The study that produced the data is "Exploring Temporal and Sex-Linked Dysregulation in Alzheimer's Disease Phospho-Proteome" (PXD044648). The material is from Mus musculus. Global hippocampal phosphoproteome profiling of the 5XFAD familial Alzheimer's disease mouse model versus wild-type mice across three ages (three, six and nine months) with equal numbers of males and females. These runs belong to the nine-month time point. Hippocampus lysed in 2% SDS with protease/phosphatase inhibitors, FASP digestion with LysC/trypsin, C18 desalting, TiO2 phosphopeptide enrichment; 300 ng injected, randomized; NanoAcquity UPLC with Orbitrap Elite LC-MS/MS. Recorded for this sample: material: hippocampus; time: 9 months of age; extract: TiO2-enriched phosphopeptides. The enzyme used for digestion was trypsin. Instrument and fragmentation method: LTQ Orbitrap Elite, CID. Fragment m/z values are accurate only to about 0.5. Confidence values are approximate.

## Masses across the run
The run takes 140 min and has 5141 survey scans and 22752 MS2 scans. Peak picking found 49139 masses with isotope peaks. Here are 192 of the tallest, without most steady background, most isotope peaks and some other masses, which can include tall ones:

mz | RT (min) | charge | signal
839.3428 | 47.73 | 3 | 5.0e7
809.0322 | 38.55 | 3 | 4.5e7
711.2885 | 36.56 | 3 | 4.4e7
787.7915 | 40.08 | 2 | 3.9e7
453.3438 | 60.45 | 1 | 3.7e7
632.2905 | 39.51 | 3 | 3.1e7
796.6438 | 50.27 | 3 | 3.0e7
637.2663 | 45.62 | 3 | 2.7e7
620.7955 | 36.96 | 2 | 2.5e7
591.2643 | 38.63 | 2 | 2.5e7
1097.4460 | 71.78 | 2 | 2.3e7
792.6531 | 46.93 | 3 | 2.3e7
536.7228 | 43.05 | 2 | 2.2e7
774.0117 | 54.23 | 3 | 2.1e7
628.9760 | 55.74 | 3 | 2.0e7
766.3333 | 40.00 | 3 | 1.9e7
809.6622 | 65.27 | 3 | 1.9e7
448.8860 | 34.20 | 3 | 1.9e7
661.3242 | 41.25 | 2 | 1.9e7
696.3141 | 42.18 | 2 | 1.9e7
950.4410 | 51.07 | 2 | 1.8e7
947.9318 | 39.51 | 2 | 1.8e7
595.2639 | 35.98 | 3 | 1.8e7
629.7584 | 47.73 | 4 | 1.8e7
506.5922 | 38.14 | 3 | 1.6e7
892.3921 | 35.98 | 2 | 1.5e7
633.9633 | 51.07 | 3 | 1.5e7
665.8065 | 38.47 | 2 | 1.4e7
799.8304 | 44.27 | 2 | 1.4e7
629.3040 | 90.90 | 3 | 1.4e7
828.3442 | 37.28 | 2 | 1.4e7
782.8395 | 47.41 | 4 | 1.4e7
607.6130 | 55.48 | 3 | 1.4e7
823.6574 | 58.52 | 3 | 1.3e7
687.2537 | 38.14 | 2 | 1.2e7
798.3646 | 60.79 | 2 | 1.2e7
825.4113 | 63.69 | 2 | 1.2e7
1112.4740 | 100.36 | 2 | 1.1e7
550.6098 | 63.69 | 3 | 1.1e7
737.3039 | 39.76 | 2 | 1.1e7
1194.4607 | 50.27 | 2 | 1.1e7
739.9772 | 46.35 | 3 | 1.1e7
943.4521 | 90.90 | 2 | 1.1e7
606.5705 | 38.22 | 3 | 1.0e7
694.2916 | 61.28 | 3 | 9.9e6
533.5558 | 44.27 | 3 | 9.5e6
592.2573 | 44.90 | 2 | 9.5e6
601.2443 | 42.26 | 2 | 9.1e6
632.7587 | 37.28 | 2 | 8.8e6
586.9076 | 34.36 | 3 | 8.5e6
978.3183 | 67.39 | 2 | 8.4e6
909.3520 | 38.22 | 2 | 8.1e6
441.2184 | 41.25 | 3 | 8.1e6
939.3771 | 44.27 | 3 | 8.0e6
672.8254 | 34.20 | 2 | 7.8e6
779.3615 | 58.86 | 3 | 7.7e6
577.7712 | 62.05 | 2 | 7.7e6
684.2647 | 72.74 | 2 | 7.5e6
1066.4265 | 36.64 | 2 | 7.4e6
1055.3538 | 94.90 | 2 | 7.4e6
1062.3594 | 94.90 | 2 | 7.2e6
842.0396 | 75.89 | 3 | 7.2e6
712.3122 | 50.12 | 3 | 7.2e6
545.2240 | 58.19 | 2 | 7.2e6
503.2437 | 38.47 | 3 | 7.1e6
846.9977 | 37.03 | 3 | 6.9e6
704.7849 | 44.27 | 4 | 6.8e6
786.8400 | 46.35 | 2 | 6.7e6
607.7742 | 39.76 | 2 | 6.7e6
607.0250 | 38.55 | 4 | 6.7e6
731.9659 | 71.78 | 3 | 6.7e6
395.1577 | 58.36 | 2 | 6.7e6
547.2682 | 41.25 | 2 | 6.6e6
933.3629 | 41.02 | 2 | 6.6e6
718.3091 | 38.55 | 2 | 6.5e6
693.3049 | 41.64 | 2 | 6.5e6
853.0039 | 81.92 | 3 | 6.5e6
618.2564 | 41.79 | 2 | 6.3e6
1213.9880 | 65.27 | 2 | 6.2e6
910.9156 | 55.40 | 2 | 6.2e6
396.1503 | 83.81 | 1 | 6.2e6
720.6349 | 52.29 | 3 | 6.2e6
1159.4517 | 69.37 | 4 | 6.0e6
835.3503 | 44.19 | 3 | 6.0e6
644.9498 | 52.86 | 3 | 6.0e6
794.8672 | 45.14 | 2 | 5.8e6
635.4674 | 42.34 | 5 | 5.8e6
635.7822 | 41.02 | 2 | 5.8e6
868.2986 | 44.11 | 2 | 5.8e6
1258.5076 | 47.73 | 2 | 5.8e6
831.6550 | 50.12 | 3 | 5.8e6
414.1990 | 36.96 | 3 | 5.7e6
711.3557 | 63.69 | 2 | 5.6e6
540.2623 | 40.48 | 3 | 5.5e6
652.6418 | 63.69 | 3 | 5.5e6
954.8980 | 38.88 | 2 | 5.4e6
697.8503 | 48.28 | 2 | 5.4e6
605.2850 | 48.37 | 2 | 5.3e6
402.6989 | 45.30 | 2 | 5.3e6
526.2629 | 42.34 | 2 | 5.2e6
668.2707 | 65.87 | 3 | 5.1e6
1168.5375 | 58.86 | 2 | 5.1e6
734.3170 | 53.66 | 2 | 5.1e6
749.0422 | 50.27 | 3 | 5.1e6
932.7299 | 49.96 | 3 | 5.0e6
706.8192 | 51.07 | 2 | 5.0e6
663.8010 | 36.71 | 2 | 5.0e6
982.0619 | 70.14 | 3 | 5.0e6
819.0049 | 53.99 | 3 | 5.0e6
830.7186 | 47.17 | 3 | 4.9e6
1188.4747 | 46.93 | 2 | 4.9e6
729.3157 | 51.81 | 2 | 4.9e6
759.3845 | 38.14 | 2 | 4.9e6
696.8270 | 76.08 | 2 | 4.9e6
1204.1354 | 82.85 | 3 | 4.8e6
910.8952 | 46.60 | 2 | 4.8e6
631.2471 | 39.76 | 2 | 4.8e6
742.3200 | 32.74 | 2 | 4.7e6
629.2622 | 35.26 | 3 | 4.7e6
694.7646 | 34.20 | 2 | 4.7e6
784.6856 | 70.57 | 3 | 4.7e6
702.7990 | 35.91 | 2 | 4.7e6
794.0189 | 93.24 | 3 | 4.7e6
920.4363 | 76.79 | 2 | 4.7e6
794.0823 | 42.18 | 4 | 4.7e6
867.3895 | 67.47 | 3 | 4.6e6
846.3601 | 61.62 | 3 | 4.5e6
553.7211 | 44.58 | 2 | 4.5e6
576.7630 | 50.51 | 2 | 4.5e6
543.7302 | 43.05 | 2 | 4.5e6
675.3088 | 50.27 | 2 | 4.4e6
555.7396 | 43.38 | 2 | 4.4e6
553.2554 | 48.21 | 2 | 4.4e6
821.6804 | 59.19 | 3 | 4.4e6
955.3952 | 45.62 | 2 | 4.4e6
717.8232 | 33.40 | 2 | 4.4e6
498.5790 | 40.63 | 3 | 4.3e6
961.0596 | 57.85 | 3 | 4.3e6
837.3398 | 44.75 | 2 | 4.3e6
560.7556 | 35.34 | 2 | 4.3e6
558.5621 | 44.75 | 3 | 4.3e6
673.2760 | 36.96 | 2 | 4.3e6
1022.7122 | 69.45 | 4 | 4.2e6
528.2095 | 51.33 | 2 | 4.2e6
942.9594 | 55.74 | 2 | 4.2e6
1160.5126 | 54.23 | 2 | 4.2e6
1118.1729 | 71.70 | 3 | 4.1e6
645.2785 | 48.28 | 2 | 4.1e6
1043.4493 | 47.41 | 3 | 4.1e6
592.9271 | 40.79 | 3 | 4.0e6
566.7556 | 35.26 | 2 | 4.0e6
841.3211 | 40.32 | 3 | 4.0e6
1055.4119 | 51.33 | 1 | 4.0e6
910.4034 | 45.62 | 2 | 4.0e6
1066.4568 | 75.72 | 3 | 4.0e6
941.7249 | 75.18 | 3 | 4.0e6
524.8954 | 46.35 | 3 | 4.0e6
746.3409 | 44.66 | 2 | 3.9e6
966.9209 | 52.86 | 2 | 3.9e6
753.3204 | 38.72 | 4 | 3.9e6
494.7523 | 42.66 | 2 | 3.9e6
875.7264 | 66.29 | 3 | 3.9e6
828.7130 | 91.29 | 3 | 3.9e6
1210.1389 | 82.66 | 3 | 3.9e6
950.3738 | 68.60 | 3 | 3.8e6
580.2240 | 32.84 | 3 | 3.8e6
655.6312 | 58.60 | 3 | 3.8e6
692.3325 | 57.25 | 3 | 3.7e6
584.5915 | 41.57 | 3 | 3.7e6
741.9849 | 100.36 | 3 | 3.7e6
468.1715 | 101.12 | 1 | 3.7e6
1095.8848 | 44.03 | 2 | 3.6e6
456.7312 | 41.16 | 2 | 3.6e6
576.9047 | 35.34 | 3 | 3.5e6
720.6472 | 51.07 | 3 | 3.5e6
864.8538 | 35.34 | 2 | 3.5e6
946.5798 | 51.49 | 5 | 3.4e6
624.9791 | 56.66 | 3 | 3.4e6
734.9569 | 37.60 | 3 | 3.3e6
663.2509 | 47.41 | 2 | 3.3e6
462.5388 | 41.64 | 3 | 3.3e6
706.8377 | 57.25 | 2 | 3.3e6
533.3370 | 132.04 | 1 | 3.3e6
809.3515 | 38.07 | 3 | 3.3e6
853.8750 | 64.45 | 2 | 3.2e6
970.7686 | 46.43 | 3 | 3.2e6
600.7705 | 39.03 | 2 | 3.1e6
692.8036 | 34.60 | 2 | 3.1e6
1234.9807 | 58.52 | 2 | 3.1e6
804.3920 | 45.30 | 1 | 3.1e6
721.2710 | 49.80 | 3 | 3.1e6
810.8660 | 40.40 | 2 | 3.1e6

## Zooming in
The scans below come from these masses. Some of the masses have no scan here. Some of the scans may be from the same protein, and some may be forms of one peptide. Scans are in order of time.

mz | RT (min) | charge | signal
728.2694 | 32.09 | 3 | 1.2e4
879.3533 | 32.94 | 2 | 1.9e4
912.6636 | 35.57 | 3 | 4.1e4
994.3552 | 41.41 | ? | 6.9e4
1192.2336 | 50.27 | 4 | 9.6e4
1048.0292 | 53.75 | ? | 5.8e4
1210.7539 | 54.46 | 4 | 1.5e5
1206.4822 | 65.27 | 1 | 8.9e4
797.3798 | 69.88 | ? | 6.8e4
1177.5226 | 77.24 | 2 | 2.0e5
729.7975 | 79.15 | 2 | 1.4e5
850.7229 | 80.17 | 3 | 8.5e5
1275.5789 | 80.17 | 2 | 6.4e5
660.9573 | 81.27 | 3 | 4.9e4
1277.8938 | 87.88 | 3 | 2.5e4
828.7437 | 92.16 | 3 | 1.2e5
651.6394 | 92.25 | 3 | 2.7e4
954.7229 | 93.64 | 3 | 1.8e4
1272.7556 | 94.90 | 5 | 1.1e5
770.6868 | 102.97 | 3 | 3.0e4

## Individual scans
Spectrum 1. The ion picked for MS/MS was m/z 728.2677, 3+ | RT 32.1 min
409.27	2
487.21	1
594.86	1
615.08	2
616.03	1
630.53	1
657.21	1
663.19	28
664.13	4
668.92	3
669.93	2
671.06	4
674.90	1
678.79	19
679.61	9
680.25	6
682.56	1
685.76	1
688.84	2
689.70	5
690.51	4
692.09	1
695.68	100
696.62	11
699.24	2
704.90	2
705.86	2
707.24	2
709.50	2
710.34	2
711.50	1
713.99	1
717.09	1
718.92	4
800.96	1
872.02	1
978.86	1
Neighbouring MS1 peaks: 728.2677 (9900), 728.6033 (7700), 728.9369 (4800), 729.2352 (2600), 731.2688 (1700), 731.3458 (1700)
Candidates, best first: {"S[+79.9663]GRQES[+79.9663]DEDSDSDQPSRK": "unlikely, 35%", "S[+79.9663]GRQESDEDS[+79.9663]DSDQPSRK": "unlikely, 5%", "SGRQES[+79.9663]DEDS[+79.9663]DSDQPSRK": "unlikely, 5%"}
The peaks do not settle the modification site.
Explained peaks, taking the likeliest candidate: {"695.68": "precursor-H3PO4³⁺", "689.70": "y12²⁺"}

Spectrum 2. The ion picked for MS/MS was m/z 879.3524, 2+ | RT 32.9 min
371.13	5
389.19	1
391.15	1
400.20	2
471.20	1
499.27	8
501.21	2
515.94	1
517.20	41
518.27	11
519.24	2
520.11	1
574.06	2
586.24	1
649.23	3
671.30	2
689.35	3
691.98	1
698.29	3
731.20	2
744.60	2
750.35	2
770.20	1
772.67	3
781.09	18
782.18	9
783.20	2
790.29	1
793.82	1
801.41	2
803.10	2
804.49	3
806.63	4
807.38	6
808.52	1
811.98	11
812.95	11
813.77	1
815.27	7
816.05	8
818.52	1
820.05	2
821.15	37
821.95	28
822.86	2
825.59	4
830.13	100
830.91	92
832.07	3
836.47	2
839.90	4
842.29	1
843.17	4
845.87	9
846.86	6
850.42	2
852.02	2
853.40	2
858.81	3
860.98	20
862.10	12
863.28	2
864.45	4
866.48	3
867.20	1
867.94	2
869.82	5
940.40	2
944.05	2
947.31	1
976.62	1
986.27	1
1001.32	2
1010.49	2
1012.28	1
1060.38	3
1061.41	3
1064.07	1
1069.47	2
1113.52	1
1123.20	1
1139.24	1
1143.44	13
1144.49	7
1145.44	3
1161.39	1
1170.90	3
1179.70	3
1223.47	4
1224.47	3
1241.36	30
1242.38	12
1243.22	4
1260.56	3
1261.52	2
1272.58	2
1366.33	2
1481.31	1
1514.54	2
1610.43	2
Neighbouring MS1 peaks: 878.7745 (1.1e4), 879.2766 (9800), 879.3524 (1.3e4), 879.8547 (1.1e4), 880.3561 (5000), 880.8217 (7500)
Candidates, best first: {"RSSS[+79.9663]AENQEGDPGTDK": "possible, 55%", "RSS[+79.9663]SAENQEGDPGTDK": "unlikely, 25%", "RS[+79.9663]SSAENQEGDPGTDK": "unlikely, 15%"}
The peaks do not settle the modification site.
Explained peaks, taking the likeliest candidate: {"830.13": "precursor-H3PO4²⁺", "517.20": "y5", "1241.36": "b11", "1143.44": "b11-H3PO4", "1242.38": "b11 M+1", "518.27": "y5 M+1", "811.98": "b7", "499.27": "y5-H2O", "1144.49": "b11-H3PO4 M+1", "1223.47": "b11-H2O", "689.35": "y7", "1260.56": "y12", "649.23": "b13-H3PO4²⁺", "1060.38": "y10", "671.30": "y7-H2O", "1261.52": "y12 M+1", "1069.47": "b9", "400.20": "b4-H3PO4", "842.29": "b8-H3PO4", "471.20": "b5-H3PO4"}

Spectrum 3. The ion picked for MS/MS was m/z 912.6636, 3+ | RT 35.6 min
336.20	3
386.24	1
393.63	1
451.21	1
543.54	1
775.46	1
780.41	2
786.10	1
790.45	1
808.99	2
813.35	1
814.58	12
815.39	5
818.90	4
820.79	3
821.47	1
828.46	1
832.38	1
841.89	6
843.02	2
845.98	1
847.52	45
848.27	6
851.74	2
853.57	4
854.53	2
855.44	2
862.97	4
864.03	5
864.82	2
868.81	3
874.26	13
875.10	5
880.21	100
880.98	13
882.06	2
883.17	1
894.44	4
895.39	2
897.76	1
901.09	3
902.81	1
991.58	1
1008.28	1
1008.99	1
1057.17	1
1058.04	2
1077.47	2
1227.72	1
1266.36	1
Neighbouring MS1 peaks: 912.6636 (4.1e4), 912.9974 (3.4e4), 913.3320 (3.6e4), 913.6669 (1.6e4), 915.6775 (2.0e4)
Candidates, best first: {"IADEGHPRNS[+79.9663]NS[+79.9663]DS[+79.9663]DDDERPNR": "likely, 80%"}
Explained peaks: {"880.21": "precursor-H3PO4³⁺", "336.20": "y5²⁺", "780.41": "y19-H3PO4³⁺"}

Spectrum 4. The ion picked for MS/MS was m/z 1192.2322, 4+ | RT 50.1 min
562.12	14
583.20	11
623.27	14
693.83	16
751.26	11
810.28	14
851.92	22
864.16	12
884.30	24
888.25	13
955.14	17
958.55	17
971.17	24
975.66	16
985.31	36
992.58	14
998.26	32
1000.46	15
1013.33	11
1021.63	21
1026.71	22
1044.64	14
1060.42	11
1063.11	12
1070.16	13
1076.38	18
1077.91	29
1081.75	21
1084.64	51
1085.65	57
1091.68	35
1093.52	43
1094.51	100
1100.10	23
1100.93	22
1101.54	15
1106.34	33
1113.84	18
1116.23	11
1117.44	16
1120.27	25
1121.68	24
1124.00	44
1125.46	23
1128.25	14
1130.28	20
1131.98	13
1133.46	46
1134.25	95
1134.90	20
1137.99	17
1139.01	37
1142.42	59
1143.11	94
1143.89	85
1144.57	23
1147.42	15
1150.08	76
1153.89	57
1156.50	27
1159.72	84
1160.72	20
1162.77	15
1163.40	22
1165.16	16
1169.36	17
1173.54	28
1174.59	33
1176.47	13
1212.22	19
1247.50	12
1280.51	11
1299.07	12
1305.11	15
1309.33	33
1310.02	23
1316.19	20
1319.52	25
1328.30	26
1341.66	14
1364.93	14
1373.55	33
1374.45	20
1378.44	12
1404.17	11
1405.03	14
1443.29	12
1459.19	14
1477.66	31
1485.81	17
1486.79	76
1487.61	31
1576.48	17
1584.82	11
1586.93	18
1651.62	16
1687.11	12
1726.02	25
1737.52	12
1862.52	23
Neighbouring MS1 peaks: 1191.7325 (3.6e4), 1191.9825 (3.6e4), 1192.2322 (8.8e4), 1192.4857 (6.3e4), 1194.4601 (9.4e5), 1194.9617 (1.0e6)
Candidates, best first: not identified

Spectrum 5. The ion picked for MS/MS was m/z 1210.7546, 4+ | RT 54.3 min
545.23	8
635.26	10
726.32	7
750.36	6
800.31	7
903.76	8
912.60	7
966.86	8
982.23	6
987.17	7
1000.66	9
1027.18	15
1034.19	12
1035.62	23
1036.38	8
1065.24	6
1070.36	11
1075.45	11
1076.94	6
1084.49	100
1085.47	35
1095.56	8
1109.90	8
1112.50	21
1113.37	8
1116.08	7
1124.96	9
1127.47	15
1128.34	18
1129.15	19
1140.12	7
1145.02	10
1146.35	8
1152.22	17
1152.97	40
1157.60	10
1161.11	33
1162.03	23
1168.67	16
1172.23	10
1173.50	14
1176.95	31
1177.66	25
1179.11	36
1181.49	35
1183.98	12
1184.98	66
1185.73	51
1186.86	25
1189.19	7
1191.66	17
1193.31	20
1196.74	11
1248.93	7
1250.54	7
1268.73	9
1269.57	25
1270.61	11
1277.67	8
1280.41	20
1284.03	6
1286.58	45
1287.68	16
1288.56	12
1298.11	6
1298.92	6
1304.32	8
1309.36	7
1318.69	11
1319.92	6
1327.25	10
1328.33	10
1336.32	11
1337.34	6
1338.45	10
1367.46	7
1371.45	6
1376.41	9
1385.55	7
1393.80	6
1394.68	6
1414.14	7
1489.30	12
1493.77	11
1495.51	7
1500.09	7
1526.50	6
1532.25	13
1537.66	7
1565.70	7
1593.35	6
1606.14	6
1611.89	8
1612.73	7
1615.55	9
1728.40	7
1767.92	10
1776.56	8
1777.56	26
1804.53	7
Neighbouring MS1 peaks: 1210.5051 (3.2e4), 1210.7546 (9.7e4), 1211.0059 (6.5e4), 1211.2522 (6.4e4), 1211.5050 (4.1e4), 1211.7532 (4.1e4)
Candidates, best first: not identified

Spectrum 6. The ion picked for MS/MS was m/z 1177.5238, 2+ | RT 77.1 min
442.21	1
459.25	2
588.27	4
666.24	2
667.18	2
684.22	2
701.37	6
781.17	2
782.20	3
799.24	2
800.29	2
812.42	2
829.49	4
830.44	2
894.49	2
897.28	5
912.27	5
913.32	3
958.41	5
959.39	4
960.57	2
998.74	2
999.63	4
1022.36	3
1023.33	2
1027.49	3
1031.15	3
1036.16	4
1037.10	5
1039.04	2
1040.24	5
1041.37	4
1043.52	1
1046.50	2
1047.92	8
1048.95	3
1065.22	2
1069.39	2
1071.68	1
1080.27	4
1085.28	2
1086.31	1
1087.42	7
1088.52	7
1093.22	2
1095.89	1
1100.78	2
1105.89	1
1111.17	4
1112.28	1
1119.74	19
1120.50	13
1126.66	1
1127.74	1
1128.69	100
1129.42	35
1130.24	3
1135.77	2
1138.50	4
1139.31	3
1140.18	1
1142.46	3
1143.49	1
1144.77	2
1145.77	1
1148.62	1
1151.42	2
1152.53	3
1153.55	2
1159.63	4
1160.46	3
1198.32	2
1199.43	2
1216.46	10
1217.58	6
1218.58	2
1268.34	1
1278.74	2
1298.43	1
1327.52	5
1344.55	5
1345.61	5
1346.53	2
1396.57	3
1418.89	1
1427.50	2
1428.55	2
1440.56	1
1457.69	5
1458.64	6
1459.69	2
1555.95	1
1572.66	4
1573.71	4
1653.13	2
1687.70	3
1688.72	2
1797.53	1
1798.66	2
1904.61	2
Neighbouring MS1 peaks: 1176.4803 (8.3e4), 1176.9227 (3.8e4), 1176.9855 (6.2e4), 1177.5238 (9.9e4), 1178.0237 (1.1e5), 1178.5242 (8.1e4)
Candidates, best first: {"SPVS[+79.9663]SEDDLQEEEQLEQAIK": "possible, 45%", "S[+79.9663]PVSSEDDLQEEEQLEQAIK": "unlikely, 25%", "SPVSS[+79.9663]EDDLQEEEQLEQAIK": "unlikely, 25%"}
The peaks do not settle the modification site.
Explained peaks, taking the likeliest candidate: {"1128.69": "precursor-H3PO4²⁺", "1216.46": "y10", "1087.42": "y9", "1217.58": "y10 M+1", "701.37": "y6", "1457.69": "y12", "1040.24": "b10-H3PO4", "897.28": "b8", "1344.55": "y11", "912.27": "b9-H3PO4", "958.41": "y8", "1327.52": "y11-NH3", "1573.71": "y13 M+1", "1572.66": "y13", "588.27": "y5", "959.39": "y8 M+1", "829.49": "y7", "1041.37": "b10-H3PO4 M+1", "782.20": "b7", "1687.70": "y14", "913.32": "b9-H3PO4 M+1", "1396.57": "b12", "1688.72": "y14 M+1", "799.24": "b8-H3PO4", "812.42": "y7-NH3", "1069.39": "y9-H2O", "684.22": "b7-H3PO4", "1428.55": "b13-H3PO4 M+1", "1427.50": "b13-H3PO4", "830.44": "y7 M+1", "1298.43": "b12-H3PO4"}

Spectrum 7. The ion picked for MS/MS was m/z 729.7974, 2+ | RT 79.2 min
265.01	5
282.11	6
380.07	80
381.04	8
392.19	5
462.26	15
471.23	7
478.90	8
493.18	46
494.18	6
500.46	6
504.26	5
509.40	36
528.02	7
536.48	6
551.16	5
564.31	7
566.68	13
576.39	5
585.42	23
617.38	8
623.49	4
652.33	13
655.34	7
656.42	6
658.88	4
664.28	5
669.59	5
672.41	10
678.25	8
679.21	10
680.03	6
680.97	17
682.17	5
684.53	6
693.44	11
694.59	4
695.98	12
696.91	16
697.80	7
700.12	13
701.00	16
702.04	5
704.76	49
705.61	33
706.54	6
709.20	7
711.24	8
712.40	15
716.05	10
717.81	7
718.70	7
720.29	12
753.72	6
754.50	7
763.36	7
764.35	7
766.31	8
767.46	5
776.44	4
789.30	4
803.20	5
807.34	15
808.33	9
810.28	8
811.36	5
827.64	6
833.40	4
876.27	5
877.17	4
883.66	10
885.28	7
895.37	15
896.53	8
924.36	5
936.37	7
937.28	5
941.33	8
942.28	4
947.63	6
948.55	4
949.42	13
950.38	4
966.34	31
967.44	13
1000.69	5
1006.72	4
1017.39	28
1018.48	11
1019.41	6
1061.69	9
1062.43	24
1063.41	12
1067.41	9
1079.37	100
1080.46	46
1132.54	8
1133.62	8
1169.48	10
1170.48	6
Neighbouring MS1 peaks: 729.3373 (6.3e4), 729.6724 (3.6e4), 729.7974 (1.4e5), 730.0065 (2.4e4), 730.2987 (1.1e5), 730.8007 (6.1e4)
Candidates, best first: {"DYLMENEALPS[+79.9663]P": "confident, 99%"}
Explained peaks: {"1079.37": "b9", "380.07": "y3", "493.18": "y4", "1080.46": "b9 M+1", "966.34": "b8", "1062.43": "b9-NH3", "680.97": "precursor-H3PO4²⁺", "895.37": "b7", "807.34": "y7", "652.33": "b5", "949.42": "b8-NH3", "967.44": "b8 M+1", "1063.41": "b9-NH3 M+1", "1067.41": "y9", "808.33": "y7 M+1", "896.53": "b7 M+1", "766.31": "b6", "381.04": "y3 M+1", "564.31": "y5", "936.37": "y8", "282.11": "y3-H3PO4", "494.18": "y4 M+1", "265.01": "y2-H2O", "937.28": "y8 M+1", "392.19": "b3", "767.46": "b6 M+1", "950.38": "b8-NH3 M+1", "789.30": "y7-H2O"}

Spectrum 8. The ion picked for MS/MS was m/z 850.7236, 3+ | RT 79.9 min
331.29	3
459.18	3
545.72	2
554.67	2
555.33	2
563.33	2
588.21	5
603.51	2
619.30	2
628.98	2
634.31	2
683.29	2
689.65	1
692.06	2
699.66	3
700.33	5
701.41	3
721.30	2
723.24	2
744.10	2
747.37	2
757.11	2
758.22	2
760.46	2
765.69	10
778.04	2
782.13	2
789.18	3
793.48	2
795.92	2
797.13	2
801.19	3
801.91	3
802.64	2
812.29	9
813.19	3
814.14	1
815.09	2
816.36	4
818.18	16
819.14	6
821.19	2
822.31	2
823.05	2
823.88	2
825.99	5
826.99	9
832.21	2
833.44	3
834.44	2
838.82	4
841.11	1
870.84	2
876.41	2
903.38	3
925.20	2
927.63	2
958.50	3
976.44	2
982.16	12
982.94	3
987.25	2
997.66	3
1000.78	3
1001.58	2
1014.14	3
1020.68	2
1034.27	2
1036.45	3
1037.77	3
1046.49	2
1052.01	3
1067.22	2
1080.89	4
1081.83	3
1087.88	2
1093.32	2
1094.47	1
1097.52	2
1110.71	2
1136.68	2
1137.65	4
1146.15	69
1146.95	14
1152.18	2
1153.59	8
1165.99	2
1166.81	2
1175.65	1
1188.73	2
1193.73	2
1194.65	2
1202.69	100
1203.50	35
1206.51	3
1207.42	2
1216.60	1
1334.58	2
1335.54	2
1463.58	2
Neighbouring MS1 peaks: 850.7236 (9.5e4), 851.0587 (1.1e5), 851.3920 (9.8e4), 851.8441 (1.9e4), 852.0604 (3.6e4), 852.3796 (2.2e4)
Candidates, best first: {"VPS[+79.9663]PVSSEDDLQEEEQLEQAIK": "possible, 45%", "VPSPVS[+79.9663]SEDDLQEEEQLEQAIK": "unlikely, 30%", "VPSPVSS[+79.9663]EDDLQEEEQLEQAIK": "unlikely, 15%"}
The peaks do not settle the modification site.
Explained peaks, taking the likeliest candidate: {"1202.69": "b21²⁺", "1146.15": "b20²⁺", "818.18": "precursor-H3PO4³⁺", "982.16": "b17²⁺", "812.29": "b15-H3PO4²⁺", "1153.59": "b21-H3PO4²⁺", "588.21": "y5", "997.66": "b18-H3PO4²⁺", "459.18": "y4", "958.50": "y8", "331.29": "y3", "1206.51": "b11", "1093.32": "b10", "1046.49": "b18²⁺", "1207.42": "b11 M+1", "1094.47": "b10 M+1"}

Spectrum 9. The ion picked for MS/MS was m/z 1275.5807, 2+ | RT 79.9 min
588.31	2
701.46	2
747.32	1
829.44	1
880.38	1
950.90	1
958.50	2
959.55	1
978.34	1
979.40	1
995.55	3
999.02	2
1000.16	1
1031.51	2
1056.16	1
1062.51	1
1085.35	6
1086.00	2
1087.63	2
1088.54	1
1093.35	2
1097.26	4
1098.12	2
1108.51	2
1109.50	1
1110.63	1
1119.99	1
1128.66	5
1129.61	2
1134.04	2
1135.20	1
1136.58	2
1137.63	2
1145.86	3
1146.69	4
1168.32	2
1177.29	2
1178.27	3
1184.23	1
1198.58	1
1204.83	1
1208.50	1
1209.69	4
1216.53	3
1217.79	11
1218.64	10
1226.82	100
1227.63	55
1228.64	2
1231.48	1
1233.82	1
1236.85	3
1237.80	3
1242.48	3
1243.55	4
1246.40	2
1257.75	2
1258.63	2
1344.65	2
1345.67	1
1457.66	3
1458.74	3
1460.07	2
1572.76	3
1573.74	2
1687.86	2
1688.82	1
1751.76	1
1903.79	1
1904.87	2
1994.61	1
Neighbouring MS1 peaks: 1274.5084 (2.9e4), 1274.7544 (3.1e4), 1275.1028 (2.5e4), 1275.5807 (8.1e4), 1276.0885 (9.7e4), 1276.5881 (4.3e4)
Candidates, best first: {"VPSPVS[+79.9663]SEDDLQEEEQLEQAIK": "likely, 70%", "VPSPVSS[+79.9663]EDDLQEEEQLEQAIK": "unlikely, 15%", "VPS[+79.9663]PVSSEDDLQEEEQLEQAIK": "unlikely, 10%"}
The peaks do not settle the modification site.
Explained peaks, taking the likeliest candidate: {"1226.82": "precursor-H3PO4²⁺", "1217.79": "y21-NH3²⁺", "1128.66": "y20-H3PO4²⁺", "1457.66": "y12", "1216.53": "y10", "1458.74": "y12 M+1", "995.55": "b10-H3PO4", "1572.76": "y13", "1344.65": "y11", "1093.35": "b10", "1108.51": "b11-H3PO4", "1134.04": "y19²⁺", "1687.86": "y14", "1573.74": "y13 M+1", "588.31": "y5", "958.50": "y8", "1345.67": "y11 M+1", "880.38": "b9-H3PO4", "1688.82": "y14 M+1", "829.44": "y7", "1109.50": "b11-H3PO4 M+1", "1751.76": "b16-H3PO4"}

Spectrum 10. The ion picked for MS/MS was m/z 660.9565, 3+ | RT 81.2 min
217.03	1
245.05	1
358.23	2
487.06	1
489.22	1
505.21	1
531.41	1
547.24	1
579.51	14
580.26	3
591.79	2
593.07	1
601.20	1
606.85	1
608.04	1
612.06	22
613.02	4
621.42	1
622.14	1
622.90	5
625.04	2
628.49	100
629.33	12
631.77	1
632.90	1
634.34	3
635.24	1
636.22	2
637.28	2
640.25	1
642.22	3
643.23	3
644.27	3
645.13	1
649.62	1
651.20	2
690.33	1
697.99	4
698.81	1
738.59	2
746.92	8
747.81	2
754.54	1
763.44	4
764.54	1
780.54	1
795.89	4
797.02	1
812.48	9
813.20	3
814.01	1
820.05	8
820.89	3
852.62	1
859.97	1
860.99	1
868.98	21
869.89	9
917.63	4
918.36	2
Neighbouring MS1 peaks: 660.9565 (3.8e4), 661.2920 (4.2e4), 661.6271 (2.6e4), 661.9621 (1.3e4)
Candidates, best first: {"FPLMYEENS[+79.9663]RENPFK": "confident, 98%"}
Explained peaks: {"628.49": "precursor-H3PO4³⁺", "612.06": "y14³⁺", "868.98": "y13²⁺ or b14-H3PO4²⁺", "579.51": "y14-H3PO4³⁺ or y13³⁺", "812.48": "y12²⁺", "820.05": "y13-H3PO4²⁺", "917.63": "y14²⁺", "697.99": "y11-H3PO4²⁺"}

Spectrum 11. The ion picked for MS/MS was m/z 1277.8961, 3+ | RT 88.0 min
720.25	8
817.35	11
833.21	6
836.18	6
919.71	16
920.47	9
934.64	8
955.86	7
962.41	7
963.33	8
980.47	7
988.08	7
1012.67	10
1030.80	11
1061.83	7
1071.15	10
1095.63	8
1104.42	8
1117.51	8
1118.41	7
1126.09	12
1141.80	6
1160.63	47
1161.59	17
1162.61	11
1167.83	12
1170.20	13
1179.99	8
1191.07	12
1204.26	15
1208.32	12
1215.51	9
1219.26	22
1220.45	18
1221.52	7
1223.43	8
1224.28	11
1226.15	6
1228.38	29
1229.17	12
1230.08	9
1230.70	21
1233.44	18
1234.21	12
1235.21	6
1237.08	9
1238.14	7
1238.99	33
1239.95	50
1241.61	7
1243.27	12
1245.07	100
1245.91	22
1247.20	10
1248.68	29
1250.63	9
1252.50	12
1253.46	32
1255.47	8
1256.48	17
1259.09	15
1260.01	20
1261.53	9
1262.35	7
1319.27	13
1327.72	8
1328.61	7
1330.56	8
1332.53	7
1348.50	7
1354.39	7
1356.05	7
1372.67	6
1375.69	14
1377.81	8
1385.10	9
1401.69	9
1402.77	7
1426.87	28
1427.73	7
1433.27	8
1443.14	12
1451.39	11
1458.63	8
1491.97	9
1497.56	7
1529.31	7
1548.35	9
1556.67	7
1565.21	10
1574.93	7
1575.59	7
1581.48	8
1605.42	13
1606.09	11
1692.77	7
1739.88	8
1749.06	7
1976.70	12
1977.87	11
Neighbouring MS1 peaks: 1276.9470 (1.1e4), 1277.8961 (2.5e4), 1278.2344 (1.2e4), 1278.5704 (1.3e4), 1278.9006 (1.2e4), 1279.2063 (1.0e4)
Candidates, best first: {"QSNYEDLESQAEGEERQPS[+79.9663]GDQLPFVMEELPAK selected as M+1": "possible, 45%", "QSN[+0.9840]YEDLESQAEGEERQPS[+79.9663]GDQLPFVMEELPAK": "unlikely, 25%", "Q[+0.9840]SNYEDLESQAEGEERQPS[+79.9663]GDQLPFVMEELPAK": "unlikely, 5%"}
A deamidated peptide is hard to tell from a heavier isotope of the unmodified one.
Explained peaks, taking the likeliest candidate: {"1245.07": "precursor-H3PO4³⁺", "1160.63": "y10", "1426.87": "y25²⁺", "1219.26": "y21²⁺", "1230.70": "b22-H3PO4²⁺", "1161.59": "y10 M+1", "919.71": "y16²⁺", "1375.69": "b24-H2O²⁺", "1170.20": "y21-H3PO4²⁺", "1319.27": "y23²⁺", "1605.42": "y28²⁺", "1126.09": "y19²⁺", "817.35": "y7", "1012.67": "y18-H3PO4²⁺", "1401.69": "y12", "1215.51": "b21²⁺", "1739.88": "y16-H3PO4", "934.64": "y17-H3PO4²⁺", "1377.81": "y25-H3PO4²⁺", "720.25": "b6-NH3", "962.41": "b8-NH3", "1402.77": "y12 M+1", "1061.83": "y18²⁺", "1141.80": "y20-H3PO4²⁺"}

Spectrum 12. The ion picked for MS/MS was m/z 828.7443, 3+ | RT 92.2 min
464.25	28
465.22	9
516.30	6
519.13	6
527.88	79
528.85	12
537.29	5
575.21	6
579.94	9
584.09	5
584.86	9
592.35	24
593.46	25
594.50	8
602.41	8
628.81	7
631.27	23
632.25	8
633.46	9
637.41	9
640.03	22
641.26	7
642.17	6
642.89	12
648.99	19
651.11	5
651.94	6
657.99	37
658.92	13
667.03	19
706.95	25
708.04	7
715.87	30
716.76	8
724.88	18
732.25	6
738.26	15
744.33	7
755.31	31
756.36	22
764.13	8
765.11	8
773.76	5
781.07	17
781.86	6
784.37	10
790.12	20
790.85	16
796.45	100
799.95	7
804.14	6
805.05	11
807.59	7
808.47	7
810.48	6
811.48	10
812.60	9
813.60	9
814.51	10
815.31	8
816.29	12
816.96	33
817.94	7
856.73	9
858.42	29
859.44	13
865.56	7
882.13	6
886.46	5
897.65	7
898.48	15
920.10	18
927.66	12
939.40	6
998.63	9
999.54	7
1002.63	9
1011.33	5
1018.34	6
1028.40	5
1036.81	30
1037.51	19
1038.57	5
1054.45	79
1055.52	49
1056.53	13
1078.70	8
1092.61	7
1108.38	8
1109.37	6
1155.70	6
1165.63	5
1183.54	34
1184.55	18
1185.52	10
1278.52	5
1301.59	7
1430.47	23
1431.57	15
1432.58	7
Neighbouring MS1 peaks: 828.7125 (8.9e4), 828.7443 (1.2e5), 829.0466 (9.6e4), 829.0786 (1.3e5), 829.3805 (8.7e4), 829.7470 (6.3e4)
Candidates, best first: {"SSS[+79.9663]APNVHINTIEPVNIDDLIR": "possible, 40%", "SS[+79.9663]SAPNVHINTIEPVNIDDLIR": "unlikely, 30%", "S[+79.9663]SSAPNVHINTIEPVNIDDLIR": "unlikely, 25%"}
The peaks do not settle the modification site.
Explained peaks, taking the likeliest candidate: {"796.45": "precursor-H3PO4³⁺", "1054.45": "y9", "527.88": "y9²⁺", "1055.52": "y9 M+1", "1183.54": "y10", "755.31": "b14-H2O²⁺", "1036.81": "y18²⁺", "715.87": "b13²⁺", "858.42": "y7", "706.95": "b13-H2O²⁺", "592.35": "y10²⁺", "631.27": "y5", "1430.47": "b13", "1037.51": "y9-NH3", "667.03": "b13-H3PO4²⁺", "648.99": "y11²⁺", "1184.55": "y10 M+1", "1431.57": "b13 M+1", "859.44": "y7 M+1", "927.66": "b17²⁺", "602.41": "b12-H3PO4²⁺", "632.25": "y5 M+1", "1301.59": "b12", "744.33": "y6", "516.30": "y4", "939.40": "y8-H2O", "1165.63": "y10-H2O", "1038.57": "y9-NH3 M+1"}

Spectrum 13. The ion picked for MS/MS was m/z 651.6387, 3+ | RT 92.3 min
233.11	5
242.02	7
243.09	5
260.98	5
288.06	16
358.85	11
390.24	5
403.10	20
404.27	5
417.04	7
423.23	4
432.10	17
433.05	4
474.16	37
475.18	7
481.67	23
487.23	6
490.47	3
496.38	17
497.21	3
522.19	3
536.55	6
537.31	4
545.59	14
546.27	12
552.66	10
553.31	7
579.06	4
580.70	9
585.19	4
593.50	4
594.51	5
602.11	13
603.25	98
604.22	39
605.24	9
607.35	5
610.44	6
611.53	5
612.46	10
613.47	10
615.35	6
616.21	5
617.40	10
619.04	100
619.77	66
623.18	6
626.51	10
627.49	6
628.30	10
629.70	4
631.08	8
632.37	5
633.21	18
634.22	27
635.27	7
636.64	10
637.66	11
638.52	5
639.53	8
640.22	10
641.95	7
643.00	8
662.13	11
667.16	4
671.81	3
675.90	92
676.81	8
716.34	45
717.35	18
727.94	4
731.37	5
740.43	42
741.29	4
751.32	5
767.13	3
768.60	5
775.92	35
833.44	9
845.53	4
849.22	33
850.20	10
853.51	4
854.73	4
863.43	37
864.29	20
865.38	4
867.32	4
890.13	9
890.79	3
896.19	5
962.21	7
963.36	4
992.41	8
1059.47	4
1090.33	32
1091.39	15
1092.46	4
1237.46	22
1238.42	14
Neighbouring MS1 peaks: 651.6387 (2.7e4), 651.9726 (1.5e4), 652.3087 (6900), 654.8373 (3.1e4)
Candidates, best first: {"NPET[+79.9663]PTELQFIEADLR": "likely, 80%", "NPETPT[+79.9663]ELQFIEADLR": "unlikely, 20%"}
The peaks do not settle the modification site.
Explained peaks, taking the likeliest candidate: {"603.25": "y5", "675.90": "b11²⁺", "716.34": "y6", "740.43": "b12²⁺", "604.22": "y5 M+1", "863.43": "y7", "474.16": "y4", "775.92": "b13²⁺", "849.22": "b7", "1090.33": "b9", "481.67": "b8²⁺", "1237.46": "b10", "403.10": "y3", "717.35": "y6 M+1", "432.10": "y7²⁺", "496.38": "y8²⁺", "288.06": "y2", "1091.39": "b9 M+1", "1238.42": "b10 M+1", "545.59": "b9²⁺", "602.11": "b5-NH3", "358.85": "y6²⁺", "617.40": "y10²⁺", "552.66": "y9²⁺", "850.20": "b7 M+1", "833.44": "b14²⁺", "890.13": "b15²⁺", "992.41": "b9-H3PO4", "475.18": "y4 M+1", "962.21": "b8", "751.32": "b7-H3PO4", "404.27": "y3 M+1", "585.19": "y5-H2O", "963.36": "b8 M+1", "522.19": "b4"}

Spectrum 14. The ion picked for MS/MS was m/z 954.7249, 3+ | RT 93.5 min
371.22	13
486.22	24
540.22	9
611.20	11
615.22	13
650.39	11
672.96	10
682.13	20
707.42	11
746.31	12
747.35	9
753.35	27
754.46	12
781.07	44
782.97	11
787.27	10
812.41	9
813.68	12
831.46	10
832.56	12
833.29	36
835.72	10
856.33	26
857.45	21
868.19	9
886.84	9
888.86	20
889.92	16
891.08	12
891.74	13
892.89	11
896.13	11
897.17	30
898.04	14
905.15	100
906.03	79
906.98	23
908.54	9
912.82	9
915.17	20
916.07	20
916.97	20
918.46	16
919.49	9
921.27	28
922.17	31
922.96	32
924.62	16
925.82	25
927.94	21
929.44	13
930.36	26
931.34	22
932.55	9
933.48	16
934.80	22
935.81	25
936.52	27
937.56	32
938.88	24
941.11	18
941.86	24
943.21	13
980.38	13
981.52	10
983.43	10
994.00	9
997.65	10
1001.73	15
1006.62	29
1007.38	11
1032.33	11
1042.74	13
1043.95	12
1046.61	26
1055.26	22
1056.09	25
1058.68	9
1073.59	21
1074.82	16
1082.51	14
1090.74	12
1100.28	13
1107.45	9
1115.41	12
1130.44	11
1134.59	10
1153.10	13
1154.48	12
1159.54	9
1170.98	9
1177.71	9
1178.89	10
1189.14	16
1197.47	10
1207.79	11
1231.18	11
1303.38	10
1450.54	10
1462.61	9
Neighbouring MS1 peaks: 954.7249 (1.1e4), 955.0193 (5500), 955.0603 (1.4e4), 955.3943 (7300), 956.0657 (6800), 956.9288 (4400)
Candidates, best first: {"[+42.0106]-AAAAAAAAAAGDS[+79.9663]DSWDADTFSMEDPVR": "possible, 50%", "[+42.0106]-AAAAAAAAAAGDSDS[+79.9663]WDADTFSMEDPVR": "possible, 45%"}
The peaks do not settle the modification site.
Explained peaks, taking the likeliest candidate: {"833.29": "y7", "922.17": "precursor-H3PO4³⁺", "753.35": "b10", "486.22": "y4", "941.86": "b20²⁺", "1055.26": "y18²⁺", "615.22": "y5", "371.22": "y3", "980.38": "y8", "746.31": "y6", "754.46": "b10 M+1", "611.20": "b8", "1197.47": "y22²⁺ or b25-H3PO4²⁺", "540.22": "b7"}

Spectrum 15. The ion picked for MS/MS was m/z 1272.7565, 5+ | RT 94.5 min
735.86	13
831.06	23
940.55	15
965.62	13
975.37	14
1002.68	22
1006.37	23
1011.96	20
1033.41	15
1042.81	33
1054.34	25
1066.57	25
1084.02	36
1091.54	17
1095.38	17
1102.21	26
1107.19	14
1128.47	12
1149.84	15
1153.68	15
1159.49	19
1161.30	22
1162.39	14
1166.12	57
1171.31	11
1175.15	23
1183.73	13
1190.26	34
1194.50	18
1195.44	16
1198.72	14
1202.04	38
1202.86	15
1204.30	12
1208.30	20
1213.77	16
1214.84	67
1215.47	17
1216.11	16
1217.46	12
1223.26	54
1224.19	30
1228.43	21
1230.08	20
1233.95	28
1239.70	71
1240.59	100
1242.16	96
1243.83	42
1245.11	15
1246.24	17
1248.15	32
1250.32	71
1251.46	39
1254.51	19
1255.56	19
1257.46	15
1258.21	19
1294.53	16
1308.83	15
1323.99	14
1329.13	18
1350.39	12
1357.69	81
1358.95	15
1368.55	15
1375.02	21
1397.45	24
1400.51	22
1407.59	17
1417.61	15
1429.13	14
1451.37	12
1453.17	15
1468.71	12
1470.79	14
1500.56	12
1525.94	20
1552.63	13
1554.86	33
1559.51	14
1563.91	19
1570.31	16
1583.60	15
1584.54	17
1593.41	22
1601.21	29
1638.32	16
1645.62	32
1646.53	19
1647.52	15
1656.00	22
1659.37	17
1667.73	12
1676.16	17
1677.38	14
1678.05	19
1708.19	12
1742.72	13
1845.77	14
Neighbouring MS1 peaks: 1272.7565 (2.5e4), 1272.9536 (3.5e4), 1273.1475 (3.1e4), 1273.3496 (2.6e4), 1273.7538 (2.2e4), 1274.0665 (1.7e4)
Candidates, best first: no peptide assigned

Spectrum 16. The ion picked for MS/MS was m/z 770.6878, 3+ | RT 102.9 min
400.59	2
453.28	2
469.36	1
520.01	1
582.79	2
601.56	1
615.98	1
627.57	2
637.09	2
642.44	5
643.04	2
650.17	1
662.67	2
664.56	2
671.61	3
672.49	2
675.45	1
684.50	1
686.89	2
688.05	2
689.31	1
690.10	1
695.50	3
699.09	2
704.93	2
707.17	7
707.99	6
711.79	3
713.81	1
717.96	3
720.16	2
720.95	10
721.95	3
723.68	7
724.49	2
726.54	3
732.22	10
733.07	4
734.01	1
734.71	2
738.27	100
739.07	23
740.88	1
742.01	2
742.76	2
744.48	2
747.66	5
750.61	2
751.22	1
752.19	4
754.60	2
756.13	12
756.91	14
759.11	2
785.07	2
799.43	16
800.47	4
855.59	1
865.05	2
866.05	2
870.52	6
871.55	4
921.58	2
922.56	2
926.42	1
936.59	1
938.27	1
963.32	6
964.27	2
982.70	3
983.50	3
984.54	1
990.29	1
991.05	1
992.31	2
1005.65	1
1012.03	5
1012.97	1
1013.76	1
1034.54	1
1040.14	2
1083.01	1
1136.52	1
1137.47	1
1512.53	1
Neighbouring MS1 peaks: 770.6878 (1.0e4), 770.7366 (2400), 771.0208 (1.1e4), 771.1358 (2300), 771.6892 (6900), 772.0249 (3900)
Candidates, best first: {"STVT[+79.9663]KVTADVTSAVM[+15.9949]GNPVT[+79.9663]R": "possible, 45%", "S[+79.9663]TVTKVTADVTSAVM[+15.9949]GNPVT[+79.9663]R": "unlikely, 25%", "STVTKVT[+79.9663]ADVTSAVM[+15.9949]GNPVT[+79.9663]R": "unlikely, 10%", "ST[+79.9663]VTKVTADVTSAVM[+15.9949]GNPVT[+79.9663]R": "unlikely, 10%"}
The peaks do not settle the modification site.
Explained peaks, taking the likeliest candidate: {"738.27": "precursor-H3PO4³⁺", "720.95": "b14²⁺", "870.52": "y7", "963.32": "y18-H3PO4²⁺", "1012.03": "y18²⁺", "671.61": "b13²⁺", "759.11": "y15-H3PO4²⁺", "664.56": "y12²⁺", "921.58": "y17²⁺"}

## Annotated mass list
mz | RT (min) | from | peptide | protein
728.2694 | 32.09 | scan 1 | S[+79.9663]GRQES[+79.9663]DEDSDSDQPSRK (only a guess) | Ctr9, if the peptide is right
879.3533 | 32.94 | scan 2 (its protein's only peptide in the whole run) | RSSS[+79.9663]AENQEGDPGTDK (site uncertain) | Nsd2 (rests on one peptide)
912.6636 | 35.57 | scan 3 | IADEGHPRNS[+79.9663]NS[+79.9663]DS[+79.9663]DDDERPNR (uncertain) | Ctr9, if the peptide is right
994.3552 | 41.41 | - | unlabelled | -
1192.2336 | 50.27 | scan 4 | unlabelled | -
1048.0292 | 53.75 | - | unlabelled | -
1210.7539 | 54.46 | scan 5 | unlabelled | -
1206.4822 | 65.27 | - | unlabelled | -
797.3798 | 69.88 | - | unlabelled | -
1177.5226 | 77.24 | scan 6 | SPVS[+79.9663]SEDDLQEEEQLEQAIK (site uncertain) | Scg2
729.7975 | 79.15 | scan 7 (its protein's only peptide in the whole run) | DYLMENEALPS[+79.9663]P | Slc35d3 (rests on one peptide)
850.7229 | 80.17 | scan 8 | VPS[+79.9663]PVSSEDDLQEEEQLEQAIK (site uncertain) | Scg2
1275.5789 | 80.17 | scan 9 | VPSPVS[+79.9663]SEDDLQEEEQLEQAIK (site uncertain) | Scg2
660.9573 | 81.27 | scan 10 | FPLMYEENS[+79.9663]RENPFK | Scg2
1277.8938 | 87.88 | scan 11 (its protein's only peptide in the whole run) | QSNYEDLESQAEGEERQPS[+79.9663]GDQLPFVMEELPAK selected as M+1 (only a guess) | Slc35d3, if the peptide is right (rests on one peptide)
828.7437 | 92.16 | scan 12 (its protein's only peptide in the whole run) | SSS[+79.9663]APNVHINTIEPVNIDDLIR (site uncertain) | Braf (rests on one peptide)
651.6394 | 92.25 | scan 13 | NPET[+79.9663]PTELQFIEADLR (site uncertain) | Syne1
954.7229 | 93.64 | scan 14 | [+42.0106]-AAAAAAAAAAGDS[+79.9663]DSWDADTFSMEDPVR (site uncertain) | Eif3j1 (or a close relative)
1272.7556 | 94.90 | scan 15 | unlabelled | -
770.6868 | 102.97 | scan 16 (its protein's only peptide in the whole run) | STVT[+79.9663]KVTADVTSAVM[+15.9949]GNPVT[+79.9663]R (site uncertain) | Scyl2 (rests on one peptide)

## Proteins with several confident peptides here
- Scans 6, 8, 9 and 10: 3 peptides of Secretogranin-2 (Scg2, Q03517). These scans cover residues 168-182 and 527-548 of its 617 residues.